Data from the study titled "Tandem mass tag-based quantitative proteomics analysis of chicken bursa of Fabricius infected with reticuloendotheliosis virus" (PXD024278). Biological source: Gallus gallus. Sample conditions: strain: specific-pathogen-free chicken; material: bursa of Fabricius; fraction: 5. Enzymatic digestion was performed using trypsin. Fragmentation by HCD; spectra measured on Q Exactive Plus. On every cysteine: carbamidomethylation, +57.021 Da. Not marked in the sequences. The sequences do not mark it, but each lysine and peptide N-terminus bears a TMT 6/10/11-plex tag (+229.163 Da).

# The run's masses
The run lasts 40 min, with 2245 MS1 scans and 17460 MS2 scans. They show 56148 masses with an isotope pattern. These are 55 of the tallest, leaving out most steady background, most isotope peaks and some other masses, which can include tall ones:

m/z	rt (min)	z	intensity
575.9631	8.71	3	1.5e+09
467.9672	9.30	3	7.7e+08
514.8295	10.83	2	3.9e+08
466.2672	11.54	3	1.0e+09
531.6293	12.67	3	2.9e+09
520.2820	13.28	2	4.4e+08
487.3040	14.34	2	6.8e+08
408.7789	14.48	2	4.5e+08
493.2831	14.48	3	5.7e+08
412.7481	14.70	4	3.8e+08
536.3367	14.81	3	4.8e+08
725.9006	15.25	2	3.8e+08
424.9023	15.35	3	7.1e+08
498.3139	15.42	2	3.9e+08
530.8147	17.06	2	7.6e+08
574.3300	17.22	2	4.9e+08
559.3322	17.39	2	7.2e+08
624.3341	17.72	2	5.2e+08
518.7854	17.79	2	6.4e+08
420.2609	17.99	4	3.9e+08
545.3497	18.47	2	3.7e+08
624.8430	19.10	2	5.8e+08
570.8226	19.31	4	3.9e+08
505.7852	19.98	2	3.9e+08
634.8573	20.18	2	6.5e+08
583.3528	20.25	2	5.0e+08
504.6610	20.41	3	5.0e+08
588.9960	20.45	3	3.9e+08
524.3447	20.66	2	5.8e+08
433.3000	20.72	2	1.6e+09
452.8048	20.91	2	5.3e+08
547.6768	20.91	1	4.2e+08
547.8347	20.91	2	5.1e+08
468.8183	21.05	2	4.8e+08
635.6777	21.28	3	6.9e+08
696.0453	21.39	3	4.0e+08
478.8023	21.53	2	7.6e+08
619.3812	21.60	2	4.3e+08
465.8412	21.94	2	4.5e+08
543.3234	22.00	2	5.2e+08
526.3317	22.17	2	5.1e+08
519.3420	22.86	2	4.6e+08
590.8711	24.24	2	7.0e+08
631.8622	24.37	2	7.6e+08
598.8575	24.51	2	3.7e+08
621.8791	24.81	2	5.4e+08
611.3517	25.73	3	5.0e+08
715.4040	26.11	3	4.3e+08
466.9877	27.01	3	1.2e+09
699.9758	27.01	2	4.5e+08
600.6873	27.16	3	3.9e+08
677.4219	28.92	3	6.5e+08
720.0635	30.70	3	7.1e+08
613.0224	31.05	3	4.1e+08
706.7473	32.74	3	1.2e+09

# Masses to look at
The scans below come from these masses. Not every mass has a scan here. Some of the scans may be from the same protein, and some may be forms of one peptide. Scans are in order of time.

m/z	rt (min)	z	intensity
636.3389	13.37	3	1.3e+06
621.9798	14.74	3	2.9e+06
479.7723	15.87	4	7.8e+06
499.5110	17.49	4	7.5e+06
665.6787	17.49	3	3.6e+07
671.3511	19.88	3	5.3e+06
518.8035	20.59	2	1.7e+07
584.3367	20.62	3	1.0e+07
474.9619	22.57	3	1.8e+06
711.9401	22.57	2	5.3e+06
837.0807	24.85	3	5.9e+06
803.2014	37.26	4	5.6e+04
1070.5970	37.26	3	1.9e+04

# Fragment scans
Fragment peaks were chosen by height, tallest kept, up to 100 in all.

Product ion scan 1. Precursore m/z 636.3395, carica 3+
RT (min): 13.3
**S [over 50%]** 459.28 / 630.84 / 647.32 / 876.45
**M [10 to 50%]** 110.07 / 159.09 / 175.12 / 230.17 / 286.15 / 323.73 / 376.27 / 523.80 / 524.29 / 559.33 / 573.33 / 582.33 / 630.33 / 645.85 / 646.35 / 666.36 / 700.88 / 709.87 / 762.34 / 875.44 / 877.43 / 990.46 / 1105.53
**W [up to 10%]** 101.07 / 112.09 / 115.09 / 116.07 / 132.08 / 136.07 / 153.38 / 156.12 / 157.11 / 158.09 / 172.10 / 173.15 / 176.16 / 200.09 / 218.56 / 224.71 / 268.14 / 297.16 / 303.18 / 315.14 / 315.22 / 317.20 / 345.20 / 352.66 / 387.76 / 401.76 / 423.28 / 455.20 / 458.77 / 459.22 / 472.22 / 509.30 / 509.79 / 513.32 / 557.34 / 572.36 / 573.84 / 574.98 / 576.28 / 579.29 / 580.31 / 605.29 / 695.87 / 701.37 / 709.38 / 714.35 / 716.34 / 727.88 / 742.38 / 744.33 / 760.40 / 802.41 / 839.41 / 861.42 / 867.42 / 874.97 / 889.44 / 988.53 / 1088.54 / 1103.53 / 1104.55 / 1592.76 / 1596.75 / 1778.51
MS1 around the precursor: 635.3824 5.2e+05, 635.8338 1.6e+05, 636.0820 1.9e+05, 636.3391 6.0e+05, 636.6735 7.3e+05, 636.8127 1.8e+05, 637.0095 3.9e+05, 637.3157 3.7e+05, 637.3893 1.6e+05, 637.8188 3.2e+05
What each peak is: imm(Q) 101.07 | imm(R-NH3) 112.09 | y_1-H2O 157.11 | y_1-NH3 158.09 | imm(W) 159.09 | y_1 175.12 | whole tag 230.17 | y_2-NH3 286.15 | y_2 303.18 | WQ internal 315.14 | b_1 317.20 | b_3 2+ 401.76 | b_4 2+ 459.28 | y_3-NH3 472.22 | b_5 2+ 523.80 | b_6 2+ 573.33 | y_4 576.28 | p-H2O 3+ 630.33 | b_7 2+ 630.84 | y_5 647.32 | b_8 2+ 666.36 | b_9-H2O 2+ 700.88 | b_9-NH3 2+ 701.37 | b_9 2+ 709.87 | y_7 861.42 | y_8 990.46
ID: SKQDEVN[Deamidated]ASWQR
Conf.: firm, 99%
Protein: Spectrin alpha chain, non-erythrocytic 1 (SPTAN1, P07751)

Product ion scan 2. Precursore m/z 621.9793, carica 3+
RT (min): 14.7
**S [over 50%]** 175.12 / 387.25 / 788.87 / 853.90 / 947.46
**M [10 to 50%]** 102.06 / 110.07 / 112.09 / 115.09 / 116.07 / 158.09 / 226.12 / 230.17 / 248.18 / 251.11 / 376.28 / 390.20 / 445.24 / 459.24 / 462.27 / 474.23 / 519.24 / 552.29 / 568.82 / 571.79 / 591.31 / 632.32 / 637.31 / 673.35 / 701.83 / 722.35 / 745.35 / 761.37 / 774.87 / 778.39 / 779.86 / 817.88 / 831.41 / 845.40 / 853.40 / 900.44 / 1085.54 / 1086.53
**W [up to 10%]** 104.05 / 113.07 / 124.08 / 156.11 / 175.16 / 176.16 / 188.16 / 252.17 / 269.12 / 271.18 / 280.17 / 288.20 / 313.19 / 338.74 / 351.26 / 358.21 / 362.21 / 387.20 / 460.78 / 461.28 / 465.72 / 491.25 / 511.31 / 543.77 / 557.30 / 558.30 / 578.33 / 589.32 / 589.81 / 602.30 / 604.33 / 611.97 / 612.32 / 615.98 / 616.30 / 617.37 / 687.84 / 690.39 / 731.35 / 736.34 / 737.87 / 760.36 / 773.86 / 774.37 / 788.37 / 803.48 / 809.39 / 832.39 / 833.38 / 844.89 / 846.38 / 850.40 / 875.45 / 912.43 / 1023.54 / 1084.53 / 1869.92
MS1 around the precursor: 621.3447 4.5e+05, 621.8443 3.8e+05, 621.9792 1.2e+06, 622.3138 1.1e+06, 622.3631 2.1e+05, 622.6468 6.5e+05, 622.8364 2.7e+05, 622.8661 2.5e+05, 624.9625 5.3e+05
What each peak is: imm(E) 102.06 | imm(M) 104.05 | imm(R-NH3) 112.09 | y_1-NH3 158.09 | y_1 175.12 | PQ internal 226.12 | whole tag 230.17 | y_2-NH3 271.18 | y_2 288.20 | y_3-NH3 358.21 | a_1 362.21 | b_1 390.20 | y_4-NH3 445.24 | b_5 2+ 459.24 | y_4 462.27 | y_8-NH3 2+ 465.72 | y_8 2+ 474.23 | a_2 491.25 | b_2 519.24 | y_9-NH3 2+ 543.77 | y_9 2+ 552.29 | b_7 2+ 571.79 | y_5 591.31 | a_3 604.33 | p-H2O 3+ 615.98 | p-NH3 3+ 616.30 | b_3 632.32 | b_8 2+ 637.31 | y_11 2+ 673.35 | b_9 2+ 701.83 | y_6 722.35 | b_10-H2O 2+ 736.34 | y_12 2+ 737.87 | b_10 2+ 745.35 | b_4 761.37 | b_11-H2O 2+ 779.86 | b_11 2+ 788.87 | y_7-H2O 832.39 | y_7-NH3 833.38 | b_12 2+ 845.40 | y_7 850.40 | b_5-NH3 900.44 | y_8 947.46 | y_9-H2O 1085.54 | y_9-NH3 1086.53
ID: CELERPQMESSIR
Conf.: firm, 99%
Protein: Niban apoptosis regulator 2 (FAM129B, A0A8V1AM04)

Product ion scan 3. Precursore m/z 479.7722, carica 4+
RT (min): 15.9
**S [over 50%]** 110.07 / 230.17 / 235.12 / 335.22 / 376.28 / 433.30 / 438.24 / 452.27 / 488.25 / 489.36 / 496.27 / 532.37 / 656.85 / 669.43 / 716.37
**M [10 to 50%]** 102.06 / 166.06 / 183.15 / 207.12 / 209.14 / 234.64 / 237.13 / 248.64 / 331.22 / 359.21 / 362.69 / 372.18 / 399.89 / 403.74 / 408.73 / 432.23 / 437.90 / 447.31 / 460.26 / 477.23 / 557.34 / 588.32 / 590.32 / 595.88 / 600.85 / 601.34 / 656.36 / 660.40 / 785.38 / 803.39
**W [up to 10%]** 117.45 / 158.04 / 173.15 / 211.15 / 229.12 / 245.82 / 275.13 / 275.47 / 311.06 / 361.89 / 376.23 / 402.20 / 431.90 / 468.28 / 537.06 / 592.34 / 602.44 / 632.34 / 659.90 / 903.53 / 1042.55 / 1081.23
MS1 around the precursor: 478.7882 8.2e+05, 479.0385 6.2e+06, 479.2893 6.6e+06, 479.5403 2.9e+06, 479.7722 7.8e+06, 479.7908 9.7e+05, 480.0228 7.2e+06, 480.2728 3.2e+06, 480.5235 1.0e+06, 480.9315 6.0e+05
What each peak is: imm(E) 102.06 | imm(H) 110.07 | PL-CO internal 183.15 | PH-CO internal 207.12 | HV-CO internal 209.14 | PL internal 211.15 | ID internal 229.12 | whole tag 230.17 | PH internal 235.12 | HV internal 237.13 | HH internal 275.13 | a_1 331.22 | y_4 2+ 335.22 | b_1 359.21 | PHH internal 372.18 | y_1 376.28 | y_5 2+ 403.74 | y_2 433.30 | y_6 2+ 452.27 | a_2 460.26 | b_2 488.25 | y_3 532.37 | y_8 2+ 557.34 | y_9-NH3 2+ 592.34 | y_9 2+ 600.85 | b_3 601.34 | y_4 669.43 | b_4 716.37 | b_5-H2O 785.38 | b_5 803.39 | y_6 903.53
ID: EEIDSPLPHHVGK
Conf.: firm, 99%
Protein: Cadherin-5 (CDH5, Q8AYD0)

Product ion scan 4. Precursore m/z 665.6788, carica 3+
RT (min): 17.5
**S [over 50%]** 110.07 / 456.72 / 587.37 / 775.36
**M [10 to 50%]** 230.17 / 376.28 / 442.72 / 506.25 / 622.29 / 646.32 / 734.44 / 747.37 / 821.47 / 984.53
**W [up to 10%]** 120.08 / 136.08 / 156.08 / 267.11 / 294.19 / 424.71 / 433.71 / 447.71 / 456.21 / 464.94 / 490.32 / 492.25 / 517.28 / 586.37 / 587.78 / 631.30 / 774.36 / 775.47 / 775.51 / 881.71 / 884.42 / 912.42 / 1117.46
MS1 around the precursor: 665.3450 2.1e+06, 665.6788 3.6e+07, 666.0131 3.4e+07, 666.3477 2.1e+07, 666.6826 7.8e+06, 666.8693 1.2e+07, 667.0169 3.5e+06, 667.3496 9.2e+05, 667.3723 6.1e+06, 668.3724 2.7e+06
What each peak is: imm(H) 110.07 | imm(F) 120.08 | imm(Y) 136.08 | whole tag 230.17 | EH internal 267.11 | y_3 2+ 294.19 | y_1 376.28 | b_6-H2O 2+ 447.71 | b_6 2+ 456.72 | y_2 490.32 | b_7 2+ 506.25 | b_3 517.28 | y_3 587.37 | b_8 2+ 587.78 | b_9-H2O 2+ 622.29 | b_9 2+ 631.30 | b_4 646.32 | y_4 734.44 | a_5 747.37 | b_5 775.36 | y_5 821.47 | b_6 912.42 | y_6 984.53
ID: ASEEEHVYSFPNK
Conf.: firm, 99%
Protein: Paxillin (PXN, P49024)

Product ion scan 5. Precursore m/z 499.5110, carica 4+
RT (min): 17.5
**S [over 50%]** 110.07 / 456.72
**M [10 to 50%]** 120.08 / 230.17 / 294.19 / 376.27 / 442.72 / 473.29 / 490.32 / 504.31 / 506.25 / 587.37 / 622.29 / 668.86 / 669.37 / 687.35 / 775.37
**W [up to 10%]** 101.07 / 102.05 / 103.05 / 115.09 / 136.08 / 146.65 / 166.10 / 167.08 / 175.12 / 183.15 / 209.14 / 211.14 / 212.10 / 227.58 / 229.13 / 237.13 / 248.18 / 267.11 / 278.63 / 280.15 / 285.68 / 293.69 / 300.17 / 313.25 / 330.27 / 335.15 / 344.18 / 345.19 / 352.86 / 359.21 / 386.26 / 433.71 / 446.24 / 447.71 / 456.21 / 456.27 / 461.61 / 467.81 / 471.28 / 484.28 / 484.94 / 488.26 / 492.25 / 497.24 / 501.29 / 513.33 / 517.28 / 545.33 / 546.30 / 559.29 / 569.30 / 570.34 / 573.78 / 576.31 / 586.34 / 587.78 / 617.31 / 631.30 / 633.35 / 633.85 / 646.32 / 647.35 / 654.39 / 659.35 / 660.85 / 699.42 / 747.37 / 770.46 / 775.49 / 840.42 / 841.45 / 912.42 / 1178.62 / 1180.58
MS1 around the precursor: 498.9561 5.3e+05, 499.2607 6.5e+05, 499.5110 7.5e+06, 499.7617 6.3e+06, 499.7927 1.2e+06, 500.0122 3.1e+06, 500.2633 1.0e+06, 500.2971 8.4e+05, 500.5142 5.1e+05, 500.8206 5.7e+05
Same neutral mass as scan 4, at another charge and at about the same time. Shared peaks include scan 4's b_6 2+, b_7 2+, b_8 2+, b_9 2+, y_1, y_2, y_3 and y_3 2+.
What each peak is: imm(E) 102.05 | imm(H) 110.07 | imm(F) 120.08 | imm(Y) 136.08 | HV-CO internal 209.14 | PN internal 212.10 | whole tag 230.17 | HV internal 237.13 | EH internal 267.11 | y_3-NH3 2+ 285.68 | y_3 2+ 294.19 | y_4-NH3 2+ 359.21 | y_1 376.27 | b_6-H2O 2+ 447.71 | b_6 2+ 456.72 | y_2-NH3 473.29 | y_2 490.32 | b_7-H2O 2+ 497.24 | b_7 2+ 506.25 | b_3 517.28 | y_3-NH3 570.34 | y_3 587.37 | b_8 2+ 587.78 | b_9-H2O 2+ 622.29 | b_9 2+ 631.30 | b_4 646.32 | a_5 747.37 | b_5 775.37 | b_6 912.42
ID: ASEEEHVYSFPNK
Conf.: firm, 99%
Protein: Paxillin (PXN, P49024)

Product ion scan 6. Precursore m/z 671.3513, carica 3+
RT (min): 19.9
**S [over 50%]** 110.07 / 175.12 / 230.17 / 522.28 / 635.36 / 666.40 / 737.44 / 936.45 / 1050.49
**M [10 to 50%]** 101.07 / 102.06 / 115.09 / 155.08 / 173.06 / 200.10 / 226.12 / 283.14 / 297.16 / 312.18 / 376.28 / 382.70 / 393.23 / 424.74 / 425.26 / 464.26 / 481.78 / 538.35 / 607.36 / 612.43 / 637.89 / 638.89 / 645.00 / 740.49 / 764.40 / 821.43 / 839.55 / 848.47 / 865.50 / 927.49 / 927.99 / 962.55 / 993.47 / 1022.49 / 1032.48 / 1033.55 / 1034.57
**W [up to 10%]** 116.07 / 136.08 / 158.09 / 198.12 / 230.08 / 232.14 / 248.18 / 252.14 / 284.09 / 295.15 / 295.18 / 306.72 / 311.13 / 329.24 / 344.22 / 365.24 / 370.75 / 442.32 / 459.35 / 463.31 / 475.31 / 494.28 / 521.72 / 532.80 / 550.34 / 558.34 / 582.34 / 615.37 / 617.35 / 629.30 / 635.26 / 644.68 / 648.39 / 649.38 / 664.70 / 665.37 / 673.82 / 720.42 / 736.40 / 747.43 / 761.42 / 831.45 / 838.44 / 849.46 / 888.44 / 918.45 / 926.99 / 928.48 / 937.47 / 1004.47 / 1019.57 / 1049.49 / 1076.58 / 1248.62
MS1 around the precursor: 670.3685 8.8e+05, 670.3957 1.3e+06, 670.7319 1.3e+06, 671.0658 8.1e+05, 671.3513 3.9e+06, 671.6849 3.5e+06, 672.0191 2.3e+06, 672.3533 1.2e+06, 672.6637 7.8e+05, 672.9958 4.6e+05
What each peak is: imm(Q) 101.07 | imm(E) 102.06 | imm(H) 110.07 | imm(Y) 136.08 | GP internal 155.08 | y_1-NH3 158.09 | GN[Deamidated] internal 173.06 | y_1 175.12 | PQ-CO internal 198.12 | QA internal 200.10 | PQ internal 226.12 | GN[Deamidated]G internal 230.08 | whole tag 230.17 | GPQ internal 283.14 | y_2-NH3 295.15 | PQA internal 297.16 | y_2 312.18 | a_1 365.24 | b_1 393.23 | y_7-NH3 2+ 424.74 | y_3 425.26 | y_8 2+ 481.78 | a_2 494.28 | b_2 522.28 | y_4 538.35 | a_3 607.36 | b_3-H2O 617.35 | b_3 635.36 | y_5-NH3 649.38 | y_5 666.40 | a_4 736.40 | y_6 737.44 | b_4 764.40 | b_5 821.43 | y_7-NH3 848.47 | y_7 865.50 | b_6 936.45 | y_8 962.55 | b_7 993.47 | y_9 1019.57 | b_8-H2O 1032.48 | b_8 1050.49
ID: YEIEGN[Deamidated]GGPQAQLLHR
Conf.: firm, 99%
Protein: Niban apoptosis regulator 2 (FAM129B, A0A8V1AM04)

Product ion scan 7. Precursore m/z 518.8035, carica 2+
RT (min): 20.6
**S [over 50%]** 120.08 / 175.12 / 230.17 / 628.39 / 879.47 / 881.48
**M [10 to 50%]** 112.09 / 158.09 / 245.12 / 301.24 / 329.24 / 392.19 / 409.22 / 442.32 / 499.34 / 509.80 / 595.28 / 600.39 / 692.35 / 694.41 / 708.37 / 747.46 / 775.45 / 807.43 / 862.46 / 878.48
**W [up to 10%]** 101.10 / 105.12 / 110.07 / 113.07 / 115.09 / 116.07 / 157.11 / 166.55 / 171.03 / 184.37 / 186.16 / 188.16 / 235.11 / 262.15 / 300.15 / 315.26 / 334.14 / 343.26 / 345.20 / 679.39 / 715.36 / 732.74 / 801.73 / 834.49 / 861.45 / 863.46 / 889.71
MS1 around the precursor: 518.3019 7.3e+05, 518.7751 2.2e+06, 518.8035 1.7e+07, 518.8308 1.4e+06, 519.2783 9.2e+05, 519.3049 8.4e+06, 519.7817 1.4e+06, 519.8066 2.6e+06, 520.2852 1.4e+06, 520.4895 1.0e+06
What each peak is: imm(R-NH3) 112.09 | imm(F) 120.08 | y_1-H2O 157.11 | y_1-NH3 158.09 | y_1 175.12 | whole tag 230.17 | FS internal 235.11 | y_2-NH3 245.12 | y_2 262.15 | LGE internal 300.15 | a_1 301.24 | b_1 329.24 | GEF internal 334.14 | y_3-NH3 392.19 | y_3 409.22 | b_2 442.32 | b_3 499.34 | p-H2O 2+ 509.80 | y_5 595.28 | a_4 600.39 | b_4 628.39 | y_6 708.37 | a_5 747.46 | b_5 775.45
ID: VLGEFSR
Conf.: firm, 99%
Protein: Niban apoptosis regulator 2 (FAM129B, A0A8V1AM04)

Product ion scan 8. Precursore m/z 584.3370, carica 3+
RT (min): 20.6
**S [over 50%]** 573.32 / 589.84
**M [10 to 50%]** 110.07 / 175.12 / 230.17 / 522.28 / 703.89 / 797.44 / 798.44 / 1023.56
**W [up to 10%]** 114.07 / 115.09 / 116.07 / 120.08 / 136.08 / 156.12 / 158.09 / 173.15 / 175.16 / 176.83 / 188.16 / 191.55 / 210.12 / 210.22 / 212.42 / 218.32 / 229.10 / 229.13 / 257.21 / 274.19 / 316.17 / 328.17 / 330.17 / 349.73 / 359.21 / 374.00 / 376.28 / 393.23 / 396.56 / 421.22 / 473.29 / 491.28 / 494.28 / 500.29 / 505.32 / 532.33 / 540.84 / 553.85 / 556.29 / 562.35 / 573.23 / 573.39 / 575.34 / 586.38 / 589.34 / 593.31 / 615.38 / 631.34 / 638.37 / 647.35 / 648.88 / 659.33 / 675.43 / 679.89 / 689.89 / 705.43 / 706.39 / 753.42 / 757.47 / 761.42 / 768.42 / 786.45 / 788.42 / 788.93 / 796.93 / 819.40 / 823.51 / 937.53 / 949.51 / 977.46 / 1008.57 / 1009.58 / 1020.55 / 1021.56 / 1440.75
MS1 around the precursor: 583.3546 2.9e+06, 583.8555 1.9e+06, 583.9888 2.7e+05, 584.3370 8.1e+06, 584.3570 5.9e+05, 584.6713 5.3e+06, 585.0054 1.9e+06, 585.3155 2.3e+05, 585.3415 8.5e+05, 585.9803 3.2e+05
What each peak is: imm(Y) 136.08 | y_1-NH3 158.09 | y_1 175.12 | PM internal 229.10 | y_2-NH3 229.13 | whole tag 230.17 | PMV internal 328.17 | b_1 393.23 | KD internal 473.29 | a_2 494.28 | b_2 522.28 | b_5 2+ 532.33 | y_5-NH3 556.29 | y_5 573.32 | LKD internal 586.38 | b_6 2+ 589.84 | b_3 593.31 | b_7 2+ 638.37 | y_10 2+ 679.89 | b_8 2+ 703.89 | b_4 706.39 | b_9 2+ 753.42 | b_10 2+ 788.93
ID: YEALKDPMVAR
Conf.: firm, 99%
Protein: Spectrin alpha chain, non-erythrocytic 1 (SPTAN1, P07751)

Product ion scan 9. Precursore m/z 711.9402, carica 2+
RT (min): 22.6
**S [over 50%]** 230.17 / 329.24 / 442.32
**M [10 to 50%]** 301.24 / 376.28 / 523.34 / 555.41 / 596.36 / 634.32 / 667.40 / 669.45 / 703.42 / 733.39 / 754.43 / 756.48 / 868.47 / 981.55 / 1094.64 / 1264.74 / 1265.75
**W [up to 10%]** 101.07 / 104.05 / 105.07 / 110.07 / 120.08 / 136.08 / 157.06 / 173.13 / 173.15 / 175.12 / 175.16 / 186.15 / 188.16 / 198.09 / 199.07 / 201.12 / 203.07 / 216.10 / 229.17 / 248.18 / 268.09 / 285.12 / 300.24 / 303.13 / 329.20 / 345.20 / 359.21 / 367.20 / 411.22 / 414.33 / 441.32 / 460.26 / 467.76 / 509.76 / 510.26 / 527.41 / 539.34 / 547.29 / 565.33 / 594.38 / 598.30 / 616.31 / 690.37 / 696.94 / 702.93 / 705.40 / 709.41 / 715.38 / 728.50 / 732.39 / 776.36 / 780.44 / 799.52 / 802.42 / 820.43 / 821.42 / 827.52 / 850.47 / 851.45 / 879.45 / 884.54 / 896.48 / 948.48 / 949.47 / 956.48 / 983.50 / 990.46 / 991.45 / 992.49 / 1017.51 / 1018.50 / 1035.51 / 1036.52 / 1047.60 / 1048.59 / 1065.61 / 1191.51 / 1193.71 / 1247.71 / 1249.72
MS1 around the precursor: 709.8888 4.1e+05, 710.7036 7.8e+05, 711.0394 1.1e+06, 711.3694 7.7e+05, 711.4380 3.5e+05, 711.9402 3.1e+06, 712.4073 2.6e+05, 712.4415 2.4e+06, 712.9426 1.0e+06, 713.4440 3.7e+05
What each peak is: imm(Y) 136.08 | SAG-H2O internal 198.09 | SAG internal 216.10 | whole tag 230.17 | a_1 301.24 | b_1 329.24 | y_1 376.28 | a_2 414.33 | b_2 442.32 | a_3 527.41 | y_2 539.34 | b_3 555.41 | y_3 596.36 | y_4 667.40 | b_4 669.45 | p-H2O 2+ 702.93 | p-NH3 2+ 703.42 | y_5 754.43 | b_5 756.48 | a_6 799.52 | b_6 827.52 | y_6-H2O 850.47 | y_6-NH3 851.45 | y_6 868.47 | b_7 884.54 | y_7 981.55 | b_8 1047.60 | y_8 1094.64
ID: VLINSAGYK
Conf.: firm, 99%
Protein: Niban apoptosis regulator 2 (FAM129B, A0A8V1AM04)

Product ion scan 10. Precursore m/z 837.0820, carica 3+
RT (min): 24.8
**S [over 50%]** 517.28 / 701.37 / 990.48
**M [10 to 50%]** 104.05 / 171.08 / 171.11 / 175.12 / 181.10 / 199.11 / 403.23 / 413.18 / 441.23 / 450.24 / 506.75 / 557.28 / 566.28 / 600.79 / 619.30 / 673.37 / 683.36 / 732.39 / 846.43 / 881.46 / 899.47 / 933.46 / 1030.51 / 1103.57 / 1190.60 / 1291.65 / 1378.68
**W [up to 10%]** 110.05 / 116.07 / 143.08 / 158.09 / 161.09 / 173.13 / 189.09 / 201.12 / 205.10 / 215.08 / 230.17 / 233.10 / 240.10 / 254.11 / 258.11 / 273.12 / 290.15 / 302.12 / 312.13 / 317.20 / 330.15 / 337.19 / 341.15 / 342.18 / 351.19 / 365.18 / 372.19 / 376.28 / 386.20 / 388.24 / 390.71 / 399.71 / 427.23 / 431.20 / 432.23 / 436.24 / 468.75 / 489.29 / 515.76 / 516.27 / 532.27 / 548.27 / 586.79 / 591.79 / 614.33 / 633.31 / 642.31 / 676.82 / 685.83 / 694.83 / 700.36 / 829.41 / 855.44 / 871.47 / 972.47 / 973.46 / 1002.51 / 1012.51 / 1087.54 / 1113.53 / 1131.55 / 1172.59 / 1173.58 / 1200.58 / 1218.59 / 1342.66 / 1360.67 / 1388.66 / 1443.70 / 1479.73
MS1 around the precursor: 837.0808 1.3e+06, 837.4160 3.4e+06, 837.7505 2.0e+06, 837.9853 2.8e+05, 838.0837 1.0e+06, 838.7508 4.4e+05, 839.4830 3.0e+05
What each peak is: imm(M) 104.05 | y_1-NH3 158.09 | TS-CO internal 161.09 | TS-H2O internal 171.08 | LG internal 171.11 | SL-CO internal 173.13 | y_1 175.12 | PT-H2O internal 181.10 | TS internal 189.09 | PT internal 199.11 | SL internal 201.12 | TM-CO internal 205.10 | TM-H2O internal 215.08 | whole tag 230.17 | TM internal 233.10 | y_2-NH3 273.12 | y_2 290.15 | b_1 317.20 | PTM internal 330.15 | LGSN internal 372.19 | y_3-NH3 386.20 | b_2 388.24 | y_3 403.23 | PTMT internal 431.20 | a_3 489.29 | b_3 517.28 | y_4 532.27 | y_11-H2O 2+ 586.79 | b_4 614.33 | y_5 619.30 | a_5 673.37 | b_5-H2O 683.36 | b_5 701.37 | y_6 732.39 | y_7-NH3 829.41 | y_7 846.43 | a_7 871.47 | b_7-H2O 881.46 | b_7 899.47 | y_8 933.46 | y_9-H2O 972.47 | y_9-NH3 973.46 | y_9 990.48 | a_8 1002.51 | b_8-H2O 1012.51 | b_8 1030.51 | y_10 1103.57 | b_9 1131.55 | y_11-H2O 1172.59 | y_11-NH3 1173.58 | y_11 1190.60 | b_10-H2O 1200.58 | b_10 1218.59 | y_12 1291.65 | y_13-H2O 1360.67 | y_13 1378.68 | b_12-H2O 1388.66 | y_14 1479.73
ID: SAEPSPTMTSTSLGSNLSELDR
Conf.: firm, 99%
Protein: Paxillin (PXN, P49024)

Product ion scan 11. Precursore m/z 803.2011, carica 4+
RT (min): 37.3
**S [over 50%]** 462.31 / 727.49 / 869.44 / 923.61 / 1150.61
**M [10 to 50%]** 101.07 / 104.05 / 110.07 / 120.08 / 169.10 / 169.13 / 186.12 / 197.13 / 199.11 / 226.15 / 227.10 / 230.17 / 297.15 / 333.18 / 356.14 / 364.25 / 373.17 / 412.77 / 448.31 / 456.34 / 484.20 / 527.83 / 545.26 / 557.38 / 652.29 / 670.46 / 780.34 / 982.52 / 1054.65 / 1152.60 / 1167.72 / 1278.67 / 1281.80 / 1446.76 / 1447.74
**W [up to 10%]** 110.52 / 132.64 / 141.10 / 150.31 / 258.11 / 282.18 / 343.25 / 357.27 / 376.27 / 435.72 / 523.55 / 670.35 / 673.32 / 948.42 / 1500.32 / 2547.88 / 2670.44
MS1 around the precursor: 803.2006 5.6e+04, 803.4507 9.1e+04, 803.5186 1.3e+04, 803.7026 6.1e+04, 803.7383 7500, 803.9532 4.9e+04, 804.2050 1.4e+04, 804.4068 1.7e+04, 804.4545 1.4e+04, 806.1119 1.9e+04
What each peak is: imm(Q) 101.07 | imm(M) 104.05 | PA-CO internal 141.10 | PA internal 169.10 | PV-CO internal 169.13 | PV internal 197.13 | PE-CO internal 199.11 | PE internal 227.10 | whole tag 230.17 | EQ internal 258.11 | PAL internal 282.18 | QPA internal 297.15 | y_3 333.18 | b_1 343.25 | PEE internal 356.14 | b_2 456.34 | PEEQ internal 484.20 | y_5 545.26 | b_3 557.38 | PEEQPA internal 652.29 | b_4 670.46 | y_6 673.32 | b_5 727.49 | y_8 869.44 | b_7 923.61 | y_9 982.52 | b_8 1054.65 | y_11 1150.61 | y_12 1278.67 | y_14 1446.76
ID: IITLGPVMLIPEEQPAQPALPVQPDGTR
Conf.: firm, 99%
Protein: Phosphatidylinositol-4,5-bisphosphate 4-phosphatase (TMEM55A, A0A8V0Y396)

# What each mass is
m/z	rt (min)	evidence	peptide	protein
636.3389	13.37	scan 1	SKQDEVN[Deamidated]ASWQR	SPTAN1
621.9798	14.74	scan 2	CELERPQMESSIR	FAM129B
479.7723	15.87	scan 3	EEIDSPLPHHVGK	CDH5
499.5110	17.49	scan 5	ASEEEHVYSFPNK	PXN
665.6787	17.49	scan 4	ASEEEHVYSFPNK	PXN
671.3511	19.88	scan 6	YEIEGN[Deamidated]GGPQAQLLHR	FAM129B
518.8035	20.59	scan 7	VLGEFSR	FAM129B
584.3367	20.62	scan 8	YEALKDPMVAR	SPTAN1
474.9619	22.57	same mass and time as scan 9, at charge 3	VLINSAGYK	FAM129B
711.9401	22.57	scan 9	VLINSAGYK	FAM129B
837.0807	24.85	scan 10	SAEPSPTMTSTSLGSNLSELDR	PXN
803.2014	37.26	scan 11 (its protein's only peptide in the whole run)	IITLGPVMLIPEEQPAQPALPVQPDGTR	TMEM55A (rests on one peptide)
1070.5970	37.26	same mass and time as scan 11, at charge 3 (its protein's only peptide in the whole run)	IITLGPVMLIPEEQPAQPALPVQPDGTR	TMEM55A (rests on one peptide)

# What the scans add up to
- Scans 1 and 8: 2 peptides of Spectrin alpha chain, non-erythrocytic 1 (SPTAN1, P07751). These scans cover residues 228-239 and 766-776 of its 2477 residues.
- Scans 2, 6, 7 and 9: 4 peptides of Niban apoptosis regulator 2 (FAM129B, A0A8V1AM04). These scans cover residues 66-72, 88-103, 157-165 and 336-348 of its 940 residues.
- Scans 4, 5 and 10: 2 peptides of Paxillin (PXN, P49024). These scans cover residues 111-123 and 126-147 of its 559 residues.